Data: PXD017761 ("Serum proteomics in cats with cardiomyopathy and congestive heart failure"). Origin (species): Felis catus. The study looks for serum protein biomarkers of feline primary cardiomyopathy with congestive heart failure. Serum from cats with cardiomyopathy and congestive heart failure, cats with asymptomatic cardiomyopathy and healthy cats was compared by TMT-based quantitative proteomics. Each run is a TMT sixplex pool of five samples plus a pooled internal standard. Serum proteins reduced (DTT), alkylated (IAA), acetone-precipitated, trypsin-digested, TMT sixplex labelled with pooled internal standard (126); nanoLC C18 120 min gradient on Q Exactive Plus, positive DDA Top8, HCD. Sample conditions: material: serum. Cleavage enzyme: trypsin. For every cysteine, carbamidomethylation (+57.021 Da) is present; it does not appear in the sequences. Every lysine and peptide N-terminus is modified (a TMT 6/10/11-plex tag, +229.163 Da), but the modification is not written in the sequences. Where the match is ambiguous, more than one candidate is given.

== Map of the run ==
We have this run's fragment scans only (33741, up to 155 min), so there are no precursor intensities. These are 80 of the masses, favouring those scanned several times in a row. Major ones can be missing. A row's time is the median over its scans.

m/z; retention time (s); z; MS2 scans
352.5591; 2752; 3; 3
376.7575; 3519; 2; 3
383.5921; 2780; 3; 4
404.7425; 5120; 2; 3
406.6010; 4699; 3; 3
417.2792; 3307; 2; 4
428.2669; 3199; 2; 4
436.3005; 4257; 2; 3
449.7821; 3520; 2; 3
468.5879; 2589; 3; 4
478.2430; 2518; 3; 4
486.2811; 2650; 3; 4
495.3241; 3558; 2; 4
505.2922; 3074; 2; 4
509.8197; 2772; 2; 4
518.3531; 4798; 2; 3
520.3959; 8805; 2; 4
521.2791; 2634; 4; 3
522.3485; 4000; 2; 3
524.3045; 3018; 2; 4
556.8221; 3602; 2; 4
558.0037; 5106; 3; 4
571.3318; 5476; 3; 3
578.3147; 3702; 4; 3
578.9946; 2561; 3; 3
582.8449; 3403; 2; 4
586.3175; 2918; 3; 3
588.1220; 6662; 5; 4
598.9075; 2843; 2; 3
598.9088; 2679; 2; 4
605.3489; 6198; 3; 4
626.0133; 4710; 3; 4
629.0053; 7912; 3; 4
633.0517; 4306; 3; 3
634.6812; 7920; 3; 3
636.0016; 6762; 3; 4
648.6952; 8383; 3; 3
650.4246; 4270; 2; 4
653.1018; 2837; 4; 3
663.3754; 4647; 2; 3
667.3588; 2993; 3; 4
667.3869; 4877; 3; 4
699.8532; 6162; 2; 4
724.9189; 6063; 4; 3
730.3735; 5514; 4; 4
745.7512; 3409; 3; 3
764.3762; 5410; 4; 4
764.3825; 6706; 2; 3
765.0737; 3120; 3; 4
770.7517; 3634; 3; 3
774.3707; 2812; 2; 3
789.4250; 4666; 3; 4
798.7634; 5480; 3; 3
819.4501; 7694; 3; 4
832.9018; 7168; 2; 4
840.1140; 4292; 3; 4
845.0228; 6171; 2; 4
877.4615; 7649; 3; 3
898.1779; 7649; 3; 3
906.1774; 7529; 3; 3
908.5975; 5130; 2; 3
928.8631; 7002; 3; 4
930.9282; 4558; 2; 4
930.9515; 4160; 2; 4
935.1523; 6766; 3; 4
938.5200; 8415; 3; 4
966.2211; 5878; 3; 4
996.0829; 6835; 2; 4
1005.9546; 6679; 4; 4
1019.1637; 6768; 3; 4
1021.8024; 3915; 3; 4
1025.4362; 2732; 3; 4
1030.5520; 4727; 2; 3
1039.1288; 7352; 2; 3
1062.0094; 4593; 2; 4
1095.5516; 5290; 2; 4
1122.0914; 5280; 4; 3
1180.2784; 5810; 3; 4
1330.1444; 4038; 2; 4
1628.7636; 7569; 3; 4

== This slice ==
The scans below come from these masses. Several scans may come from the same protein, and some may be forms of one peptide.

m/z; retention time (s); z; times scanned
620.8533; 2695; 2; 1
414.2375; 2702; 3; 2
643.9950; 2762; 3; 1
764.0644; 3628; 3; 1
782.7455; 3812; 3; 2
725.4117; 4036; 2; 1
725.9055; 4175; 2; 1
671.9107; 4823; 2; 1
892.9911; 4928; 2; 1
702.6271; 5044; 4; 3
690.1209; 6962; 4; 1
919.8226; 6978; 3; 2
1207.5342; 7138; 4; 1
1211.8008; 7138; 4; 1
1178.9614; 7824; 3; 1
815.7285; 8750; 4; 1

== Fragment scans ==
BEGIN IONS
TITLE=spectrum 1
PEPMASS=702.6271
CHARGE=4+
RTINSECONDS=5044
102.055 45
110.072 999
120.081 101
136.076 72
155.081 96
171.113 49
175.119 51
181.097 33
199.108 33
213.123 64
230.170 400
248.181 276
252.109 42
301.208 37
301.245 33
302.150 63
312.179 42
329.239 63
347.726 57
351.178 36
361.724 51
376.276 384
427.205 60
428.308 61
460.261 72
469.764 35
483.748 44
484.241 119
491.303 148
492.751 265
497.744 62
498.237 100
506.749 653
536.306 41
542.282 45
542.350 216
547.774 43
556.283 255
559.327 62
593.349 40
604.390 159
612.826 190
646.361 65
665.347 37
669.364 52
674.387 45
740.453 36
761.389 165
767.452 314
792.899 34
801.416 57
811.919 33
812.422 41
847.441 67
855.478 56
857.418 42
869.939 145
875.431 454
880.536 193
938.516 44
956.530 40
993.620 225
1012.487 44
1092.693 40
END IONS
Peak identities: -
ID: no peptide assigned

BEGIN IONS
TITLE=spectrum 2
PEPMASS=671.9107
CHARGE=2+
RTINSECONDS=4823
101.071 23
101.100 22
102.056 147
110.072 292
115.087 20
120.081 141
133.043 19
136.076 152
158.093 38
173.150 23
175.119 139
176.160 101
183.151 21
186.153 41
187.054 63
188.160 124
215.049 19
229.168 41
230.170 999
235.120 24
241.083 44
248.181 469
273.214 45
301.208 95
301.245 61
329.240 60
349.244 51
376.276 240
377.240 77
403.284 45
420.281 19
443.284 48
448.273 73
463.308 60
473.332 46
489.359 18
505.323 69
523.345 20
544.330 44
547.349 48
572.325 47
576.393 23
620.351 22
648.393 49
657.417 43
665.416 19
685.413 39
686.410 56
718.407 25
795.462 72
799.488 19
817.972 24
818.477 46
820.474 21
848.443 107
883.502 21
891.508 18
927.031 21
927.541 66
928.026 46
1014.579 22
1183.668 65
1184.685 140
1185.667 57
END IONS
Peak identities:
* 376.276 = y1
* 523.345 = y2
* 686.410 = y3
* 799.488 = y4
* 1014.579 = y6
* 329.240 = b1
* 443.284 = b2
* 544.330 = b3
* 657.417 = b4
* 820.474 = b5
* 883.502 = y5-NH3
* 301.245 = a1
* 120.081 = immonium F
* 136.076 = immonium Y
* 230.170 = whole tag
ID: VNTIYFK 80%; alternatively something unlisted 20%
Source protein: Serpin family C member 1 (SERPINC1, A0ABI7WBH0), if the peptide is right

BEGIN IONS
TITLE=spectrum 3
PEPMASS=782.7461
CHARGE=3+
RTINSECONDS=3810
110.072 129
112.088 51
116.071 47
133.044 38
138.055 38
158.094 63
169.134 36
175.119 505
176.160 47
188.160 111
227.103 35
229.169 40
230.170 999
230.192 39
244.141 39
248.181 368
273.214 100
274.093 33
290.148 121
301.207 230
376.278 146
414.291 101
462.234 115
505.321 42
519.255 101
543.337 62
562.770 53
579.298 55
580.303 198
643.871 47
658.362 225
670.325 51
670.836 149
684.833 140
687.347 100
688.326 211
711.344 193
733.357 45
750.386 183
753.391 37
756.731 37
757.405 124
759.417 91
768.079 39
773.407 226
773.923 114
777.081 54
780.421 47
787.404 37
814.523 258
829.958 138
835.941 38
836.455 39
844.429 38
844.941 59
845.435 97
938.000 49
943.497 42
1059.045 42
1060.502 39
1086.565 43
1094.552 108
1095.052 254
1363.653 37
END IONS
Peak identities:
* 175.119 = y1
* 290.148 = y2
* 462.234 = y4
* 688.326 = y6
* 643.871 = y9^2+
* 780.421 = y12^2+
* 844.941 = y13^2+
* 301.207 = b1
* 414.291 = b2
* 543.337 = b3
* 658.362 = b4
* 787.404 = b5
* 844.429 = b6
* 1060.502 = b8
* 773.407 = b10^2+
* 829.958 = b11^2+
* 1086.565 = b16^2+
* 158.094 = y1-NH3
* 670.325 = y6-H2O
* 835.941 = y13-H2O^2+
* 273.214 = a1
* 777.081 = prec-NH3^3+
* 112.088 = immonium R-NH3
* 230.170 = whole tag
* 845.435 = y13^2+ iso1
ID: AIEDEGSEQKIPEATN[+0.9840]R 99%
Source protein: Serpin family C member 1 (SERPINC1, A0ABI7WBH0)

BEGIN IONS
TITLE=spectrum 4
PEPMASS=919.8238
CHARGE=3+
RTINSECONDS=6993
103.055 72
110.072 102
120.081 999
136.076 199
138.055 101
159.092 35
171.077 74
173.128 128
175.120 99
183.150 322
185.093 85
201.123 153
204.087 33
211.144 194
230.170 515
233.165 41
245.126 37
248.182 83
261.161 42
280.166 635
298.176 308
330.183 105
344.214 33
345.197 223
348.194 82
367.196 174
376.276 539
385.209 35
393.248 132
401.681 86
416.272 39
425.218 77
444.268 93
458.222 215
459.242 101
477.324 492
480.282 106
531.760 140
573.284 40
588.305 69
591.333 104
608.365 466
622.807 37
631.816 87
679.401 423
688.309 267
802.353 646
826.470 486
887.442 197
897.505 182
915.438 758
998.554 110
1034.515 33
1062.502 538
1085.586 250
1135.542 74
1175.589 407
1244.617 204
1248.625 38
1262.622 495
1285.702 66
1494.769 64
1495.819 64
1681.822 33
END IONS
Peak identities:
* 376.276 = y1
* 477.324 = y2
* 608.365 = y3
* 679.401 = y4
* 826.470 = y5
* 897.505 = y6
* 998.554 = y7
* 1085.586 = y8
* 1285.702 = y10
* 344.214 = b1
* 459.242 = b2
* 573.284 = b3
* 688.309 = b4
* 802.353 = b5
* 915.438 = b6
* 1062.502 = b7
* 1175.589 = b8
* 1262.622 = b9
* 591.333 = y3-NH3
* 1244.617 = b9-H2O
* 887.442 = a6
* 1034.515 = a7
* 173.128 = int LS-CO
* 183.150 = int PL-CO
* 185.093 = int SP
* 201.123 = int LS
* 211.144 = int PL
* 233.165 = int IF-CO
* 261.161 = int IF
* 280.166 = int LSP-H2O
* 298.176 = int LSP
* 330.183 = int FLS-H2O
* 348.194 = int FLS
* 385.209 = int SPLS
* 120.081 = immonium F
* 230.170 = whole tag
ID: NDNDNIFLSPLSISTAFAMTK 99%
Source protein: Serpin family C member 1 (SERPINC1, A0ABI7WBH0)

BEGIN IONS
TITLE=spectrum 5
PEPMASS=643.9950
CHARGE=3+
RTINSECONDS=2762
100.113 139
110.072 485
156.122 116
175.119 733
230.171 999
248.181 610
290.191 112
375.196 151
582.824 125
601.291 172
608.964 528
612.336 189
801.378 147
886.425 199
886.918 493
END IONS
Peak identities: -
ID: not identified

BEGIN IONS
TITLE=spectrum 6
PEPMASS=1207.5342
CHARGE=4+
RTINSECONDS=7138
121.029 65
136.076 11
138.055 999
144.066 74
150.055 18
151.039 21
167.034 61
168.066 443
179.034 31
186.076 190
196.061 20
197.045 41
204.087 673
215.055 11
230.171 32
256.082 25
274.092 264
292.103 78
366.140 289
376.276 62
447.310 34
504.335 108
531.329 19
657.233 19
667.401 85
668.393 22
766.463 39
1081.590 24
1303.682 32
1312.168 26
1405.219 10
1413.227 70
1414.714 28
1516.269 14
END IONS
Peak identities: -
ID: no peptide assigned

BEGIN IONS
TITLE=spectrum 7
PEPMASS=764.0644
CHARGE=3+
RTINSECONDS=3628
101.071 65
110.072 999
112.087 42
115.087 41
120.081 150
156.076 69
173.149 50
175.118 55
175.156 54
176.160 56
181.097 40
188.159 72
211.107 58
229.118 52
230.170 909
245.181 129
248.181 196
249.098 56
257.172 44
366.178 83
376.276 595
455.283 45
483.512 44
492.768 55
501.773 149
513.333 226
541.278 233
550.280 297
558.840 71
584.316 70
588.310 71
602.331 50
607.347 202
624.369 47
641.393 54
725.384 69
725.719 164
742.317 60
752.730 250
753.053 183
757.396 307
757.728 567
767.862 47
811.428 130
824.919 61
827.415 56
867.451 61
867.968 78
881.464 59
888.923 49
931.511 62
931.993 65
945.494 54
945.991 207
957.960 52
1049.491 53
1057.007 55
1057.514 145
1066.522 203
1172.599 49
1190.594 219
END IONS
Peak identities: -
ID: no confident match

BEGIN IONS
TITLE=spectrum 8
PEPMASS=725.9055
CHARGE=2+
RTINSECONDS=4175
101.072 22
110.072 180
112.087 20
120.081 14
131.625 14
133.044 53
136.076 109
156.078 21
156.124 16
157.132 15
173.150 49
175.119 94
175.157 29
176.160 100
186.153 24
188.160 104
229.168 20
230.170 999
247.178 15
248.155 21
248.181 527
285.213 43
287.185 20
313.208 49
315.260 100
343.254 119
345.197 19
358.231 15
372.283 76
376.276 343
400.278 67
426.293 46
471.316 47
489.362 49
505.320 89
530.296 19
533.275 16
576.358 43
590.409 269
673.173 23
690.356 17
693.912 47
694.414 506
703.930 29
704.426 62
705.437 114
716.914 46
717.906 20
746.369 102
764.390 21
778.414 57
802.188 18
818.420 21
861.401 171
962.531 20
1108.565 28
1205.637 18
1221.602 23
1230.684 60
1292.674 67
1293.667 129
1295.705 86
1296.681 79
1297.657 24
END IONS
Peak identities:
* 376.276 = y1
* 489.362 = y2
* 590.409 = y3
* 705.437 = y4
* 1108.565 = y8
* 343.254 = b1
* 400.278 = b2
* 471.316 = b3
* 746.369 = b5
* 861.401 = b6
* 315.260 = a1
* 372.283 = a2
* 133.044 = immonium C(cam)
* 230.170 = whole tag
ID: LGACDN[+0.9840]TLK 99%
Source protein: Serpin family C member 1 (SERPINC1, A0ABI7WBH0)

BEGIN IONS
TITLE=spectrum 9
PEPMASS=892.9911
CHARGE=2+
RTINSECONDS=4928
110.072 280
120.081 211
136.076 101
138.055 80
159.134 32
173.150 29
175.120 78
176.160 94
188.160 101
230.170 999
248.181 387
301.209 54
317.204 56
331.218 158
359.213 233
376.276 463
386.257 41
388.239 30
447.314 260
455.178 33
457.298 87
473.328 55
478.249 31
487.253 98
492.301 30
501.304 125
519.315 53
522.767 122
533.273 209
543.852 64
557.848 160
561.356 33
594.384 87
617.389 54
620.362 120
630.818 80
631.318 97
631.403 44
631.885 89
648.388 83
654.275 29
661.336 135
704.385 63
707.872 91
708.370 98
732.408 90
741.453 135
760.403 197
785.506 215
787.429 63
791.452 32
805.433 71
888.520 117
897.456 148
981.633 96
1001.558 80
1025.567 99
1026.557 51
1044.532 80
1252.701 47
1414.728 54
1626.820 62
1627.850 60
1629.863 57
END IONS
Peak identities:
* 376.276 = y1
* 447.314 = y2
* 594.384 = y3
* 741.453 = y4
* 888.520 = y5
* 1025.567 = y6
* 1252.701 = y8
* 331.218 = b1
* 533.273 = b3
* 661.336 = b4
* 760.403 = b5
* 897.456 = b6
* 1044.532 = b7
* 522.767 = b7^2+
* 732.408 = a5
* 110.072 = immonium H
* 120.081 = immonium F
* 230.170 = whole tag
ID: TSDQVHFFFAK 99%
Source protein: Serpin family C member 1 (SERPINC1, A0ABI7WBH0)

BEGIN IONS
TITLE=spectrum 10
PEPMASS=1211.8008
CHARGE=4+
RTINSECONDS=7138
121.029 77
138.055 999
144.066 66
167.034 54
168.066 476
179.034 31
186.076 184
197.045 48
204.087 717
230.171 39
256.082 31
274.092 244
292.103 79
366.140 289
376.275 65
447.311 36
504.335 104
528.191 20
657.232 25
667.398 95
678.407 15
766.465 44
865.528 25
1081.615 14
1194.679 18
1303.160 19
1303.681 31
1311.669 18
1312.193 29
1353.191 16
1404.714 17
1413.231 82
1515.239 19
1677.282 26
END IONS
Peak identities:
* 376.275 = y1
* 447.311 = y2
* 504.335 = y3
* 667.398 = y4
* 766.465 = y5
* 865.528 = y6
* 1081.615 = y8
* 1194.679 = y9
* 678.407 = b4
* 138.055 = HexNAc fragment
* 144.066 = HexNAc fragment
* 168.066 = HexNAc-2H2O
* 186.076 = HexNAc-H2O
* 204.087 = HexNAc
* 274.092 = NeuAc-H2O
* 292.103 = NeuAc
* 366.140 = HexHexNAc
* 528.191 = Hex2HexNAc
* 657.232 = HexHexNAcNeuAc
* 1311.669 = Y0^2+
* 1413.231 = Y1^2+
* 230.171 = whole tag
ID: SITFNETYQDISEVVYGAK, glycosylated (about 2222 Da of glycan, composition uncertain) 90%
Source protein: Serpin family C member 1 (SERPINC1, A0ABI7WBH0)

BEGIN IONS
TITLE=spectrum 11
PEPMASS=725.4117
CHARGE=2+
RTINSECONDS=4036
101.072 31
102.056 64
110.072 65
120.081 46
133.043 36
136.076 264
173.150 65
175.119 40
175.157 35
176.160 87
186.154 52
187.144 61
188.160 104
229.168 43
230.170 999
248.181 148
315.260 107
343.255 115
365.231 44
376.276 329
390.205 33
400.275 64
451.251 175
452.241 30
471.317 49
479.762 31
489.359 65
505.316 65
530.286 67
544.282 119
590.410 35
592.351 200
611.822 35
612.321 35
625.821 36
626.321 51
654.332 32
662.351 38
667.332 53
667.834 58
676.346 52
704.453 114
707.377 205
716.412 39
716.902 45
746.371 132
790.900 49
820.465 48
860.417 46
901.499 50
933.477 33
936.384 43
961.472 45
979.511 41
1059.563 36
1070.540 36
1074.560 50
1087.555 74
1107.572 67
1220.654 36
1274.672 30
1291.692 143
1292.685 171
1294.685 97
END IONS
Compared with scan 8, the neutral mass is about 0.99 Da lighter. Recurring here: that scan's b1, b2, b3, b5, y1, y2 and y3. Shifted by that mass: that scan's b6 to 860.417, y4 to 704.453, y8 to 1107.572.
Peak identities:
* 376.276 = y1
* 489.359 = y2
* 590.410 = y3
* 704.453 = y4
* 979.511 = y6
* 1107.572 = y8
* 343.255 = b1
* 400.275 = b2
* 471.317 = b3
* 746.371 = b5
* 860.417 = b6
* 961.472 = b7
* 1074.560 = b8
* 315.260 = a1
* 716.412 = prec-H2O^2+
* 716.902 = prec-NH3^2+
* 133.043 = immonium C(cam)
* 230.170 = whole tag
ID: LGACDNTLK 99%
Source protein: Serpin family C member 1 (SERPINC1, A0ABI7WBH0)

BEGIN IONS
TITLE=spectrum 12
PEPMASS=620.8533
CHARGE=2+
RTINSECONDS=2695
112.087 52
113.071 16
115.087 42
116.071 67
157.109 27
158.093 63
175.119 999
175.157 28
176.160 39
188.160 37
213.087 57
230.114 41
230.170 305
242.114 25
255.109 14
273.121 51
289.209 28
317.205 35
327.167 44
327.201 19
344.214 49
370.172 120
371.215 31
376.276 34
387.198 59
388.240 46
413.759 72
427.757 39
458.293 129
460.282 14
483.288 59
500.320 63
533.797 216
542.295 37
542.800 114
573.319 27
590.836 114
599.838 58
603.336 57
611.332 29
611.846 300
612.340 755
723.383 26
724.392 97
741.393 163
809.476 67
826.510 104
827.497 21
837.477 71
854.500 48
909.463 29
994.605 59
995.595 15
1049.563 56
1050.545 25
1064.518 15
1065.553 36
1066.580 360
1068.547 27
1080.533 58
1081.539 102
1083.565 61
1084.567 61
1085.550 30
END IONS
Peak identities:
* 175.119 = y1
* 387.198 = y3
* 741.393 = y7
* 344.214 = b1
* 500.320 = b2
* 371.215 = b5^2+
* 854.500 = b6
* 427.757 = b6^2+
* 1066.580 = b8
* 533.797 = b8^2+
* 157.109 = y1-H2O
* 158.093 = y1-NH3
* 273.121 = y2-NH3
* 370.172 = y3-NH3
* 723.383 = y7-H2O
* 483.288 = b2-NH3
* 724.392 = b5-NH3
* 837.477 = b6-NH3
* 1049.563 = b8-NH3
* 826.510 = a6
* 611.846 = prec-H2O^2+
* 612.340 = prec-NH3^2+
* 213.087 = int PD
* 242.114 = int PSG
* 112.087 = immonium R-NH3
* 230.170 = whole tag
ID: NRPSGIPDR 95%
Source protein: Ig lambda variable (A0A291NHB0)

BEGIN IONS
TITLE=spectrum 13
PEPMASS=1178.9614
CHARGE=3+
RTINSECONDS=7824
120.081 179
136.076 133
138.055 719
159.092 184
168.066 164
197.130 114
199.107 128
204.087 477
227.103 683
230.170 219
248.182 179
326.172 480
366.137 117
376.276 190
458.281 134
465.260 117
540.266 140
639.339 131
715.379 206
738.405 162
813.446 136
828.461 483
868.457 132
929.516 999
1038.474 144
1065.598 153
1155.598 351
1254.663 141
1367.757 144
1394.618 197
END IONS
Peak identities:
* 540.266 = y4
* 639.339 = y5
* 738.405 = y6
* 458.281 = b2
* 715.379 = b4
* 828.461 = b5
* 929.516 = b6
* 1155.598 = b8
* 1254.663 = b9
* 1367.757 = b10
* 326.172 = int PEV
* 159.092 = immonium W
* 230.170 = whole tag
ID: VEQELTPEVLQEWLDETAETLLVVHMPR with an M+1 precursor 90%
Source protein: Serpin family C member 1 (SERPINC1, A0ABI7WBH0)

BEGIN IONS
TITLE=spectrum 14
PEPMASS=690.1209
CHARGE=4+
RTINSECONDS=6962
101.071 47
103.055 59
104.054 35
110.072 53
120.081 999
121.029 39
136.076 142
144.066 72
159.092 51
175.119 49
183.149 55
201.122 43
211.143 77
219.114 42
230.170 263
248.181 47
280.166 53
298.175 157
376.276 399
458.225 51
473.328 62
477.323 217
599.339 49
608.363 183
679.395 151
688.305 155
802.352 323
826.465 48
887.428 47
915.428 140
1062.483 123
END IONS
The same neutral mass as scan 4, in a different charge state. Shared peaks include that scan's b4, b5, b6, y1, y2, y3, y4 and y5.
Peak identities:
* 376.276 = y1
* 477.323 = y2
* 608.363 = y3
* 679.395 = y4
* 826.465 = y5
* 688.305 = b4
* 802.352 = b5
* 915.428 = b6
* 183.149 = int PL-CO
* 201.122 = int LS
* 211.143 = int PL
* 219.114 = int AF
* 280.166 = int LSP-H2O
* 298.175 = int LSP
* 599.339 = int PLSIST
* 104.054 = immonium M
* 120.081 = immonium F
* 230.170 = whole tag
ID: NDNDNIFLSPLSISTAFAMTK 90%
Source protein: Serpin family C member 1 (SERPINC1, A0ABI7WBH0)

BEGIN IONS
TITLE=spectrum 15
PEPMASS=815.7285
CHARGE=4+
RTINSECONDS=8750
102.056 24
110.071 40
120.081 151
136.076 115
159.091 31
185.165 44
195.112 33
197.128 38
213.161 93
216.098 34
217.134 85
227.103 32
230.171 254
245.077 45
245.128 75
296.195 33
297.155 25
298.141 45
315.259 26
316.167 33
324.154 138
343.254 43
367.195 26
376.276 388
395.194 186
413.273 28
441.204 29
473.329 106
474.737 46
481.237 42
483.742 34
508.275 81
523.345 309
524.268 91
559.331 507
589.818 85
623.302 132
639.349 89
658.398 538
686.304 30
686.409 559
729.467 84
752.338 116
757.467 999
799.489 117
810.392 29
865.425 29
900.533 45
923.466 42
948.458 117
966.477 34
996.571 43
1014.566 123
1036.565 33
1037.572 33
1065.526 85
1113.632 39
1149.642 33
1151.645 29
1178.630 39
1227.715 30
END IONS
Peak identities:
* 376.276 = y1
* 523.345 = y2
* 686.409 = y3
* 799.489 = y4
* 900.533 = y5
* 1014.566 = y6
* 1113.632 = y7
* 343.254 = b1
* 559.331 = b3
* 658.398 = b4
* 757.467 = b5
* 1151.645 = b9
* 996.571 = y6-H2O
* 315.259 = a1
* 729.467 = a5
* 185.165 = int VL-CO
* 195.112 = int PP
* 197.128 = int VP
* 213.161 = int VL
* 216.098 = int NT
* 227.103 = int PE
* 245.077 = int DE
* 296.195 = int VVP
* 298.141 = int PEA
* 324.154 = int PPE
* 395.194 = int PPEA
* 413.273 = int TVLV
* 508.275 = int PPEAI
* 623.302 = int PPEAID
* 102.056 = immonium E
* 120.081 = immonium F
* 136.076 = immonium Y
* 230.171 = whole tag
ID: ITDVVPPEAIDELTVLVLVNTIYFK 99%
Source protein: Serpin family C member 1 (SERPINC1, A0ABI7WBH0)

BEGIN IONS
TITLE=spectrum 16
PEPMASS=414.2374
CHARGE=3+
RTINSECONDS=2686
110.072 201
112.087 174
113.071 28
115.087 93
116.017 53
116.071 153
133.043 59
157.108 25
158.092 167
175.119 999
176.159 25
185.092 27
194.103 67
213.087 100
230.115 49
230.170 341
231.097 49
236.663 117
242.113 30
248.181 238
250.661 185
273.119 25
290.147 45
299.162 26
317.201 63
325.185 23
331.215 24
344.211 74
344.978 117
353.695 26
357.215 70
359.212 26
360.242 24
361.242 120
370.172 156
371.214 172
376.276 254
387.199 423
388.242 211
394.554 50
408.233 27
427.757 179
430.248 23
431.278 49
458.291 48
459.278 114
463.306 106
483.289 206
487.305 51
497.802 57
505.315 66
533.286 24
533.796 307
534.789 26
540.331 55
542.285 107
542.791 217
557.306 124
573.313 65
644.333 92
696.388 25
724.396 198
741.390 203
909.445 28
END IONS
The same neutral mass as scan 12, at another charge and at about the same time. Shared peaks include that scan's b1, b5^2+, b6^2+, b8^2+, y1, y3 and y7.
Peak identities:
* 175.119 = y1
* 290.147 = y2
* 387.199 = y3
* 194.103 = y3^2+
* 557.306 = y5
* 644.333 = y6
* 741.390 = y7
* 344.211 = b1
* 250.661 = b2^2+
* 371.214 = b5^2+
* 427.757 = b6^2+
* 533.796 = b8^2+
* 157.108 = y1-H2O
* 158.092 = y1-NH3
* 273.119 = y2-NH3
* 370.172 = y3-NH3
* 483.289 = b2-NH3
* 724.396 = b5-NH3
* 408.233 = prec-H2O^3+
* 185.092 = int PS
* 213.087 = int PD
* 242.113 = int PSG
* 112.087 = immonium R-NH3
* 230.170 = whole tag
ID: NRPSGIPDR 99%
Source protein: Ig lambda variable (A0A291NHB0)

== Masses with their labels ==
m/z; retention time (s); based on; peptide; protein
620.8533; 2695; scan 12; NRPSGIPDR; Ig lambda variable (A0A291NHB0)
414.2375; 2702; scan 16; NRPSGIPDR; Ig lambda variable (A0A291NHB0)
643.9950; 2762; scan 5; no label; -
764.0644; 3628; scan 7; no label; -
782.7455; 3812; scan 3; AIEDEGSEQKIPEATN[+0.9840]R; SERPINC1
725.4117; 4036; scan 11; LGACDNTLK; SERPINC1
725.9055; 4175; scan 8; LGACDN[+0.9840]TLK; SERPINC1
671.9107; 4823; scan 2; VNTIYFK (uncertain); SERPINC1, if the peptide is right
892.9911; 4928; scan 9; TSDQVHFFFAK; SERPINC1
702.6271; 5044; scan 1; no label; -
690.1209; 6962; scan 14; NDNDNIFLSPLSISTAFAMTK; SERPINC1
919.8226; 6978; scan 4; NDNDNIFLSPLSISTAFAMTK; SERPINC1
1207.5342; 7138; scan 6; no label; -
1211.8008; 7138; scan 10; SITFNETYQDISEVVYGAK plus an N-glycan near 2222 Da; its composition is open; SERPINC1
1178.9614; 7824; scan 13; VEQELTPEVLQEWLDETAETLLVVHMPR with an M+1 precursor; SERPINC1
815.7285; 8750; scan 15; ITDVVPPEAIDELTVLVLVNTIYFK; SERPINC1

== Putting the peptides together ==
- Scans 3, 4, 8, 9, 10, 11, 13, 14 and 15: 7 peptides of Serpin family C member 1 (SERPINC1, A0ABI7WBH0). These scans cover residues 62-78, 103-132, 147-157, 183-201, 230-254 and 327-354 of its 449 residues. Scan 2 may belong here too.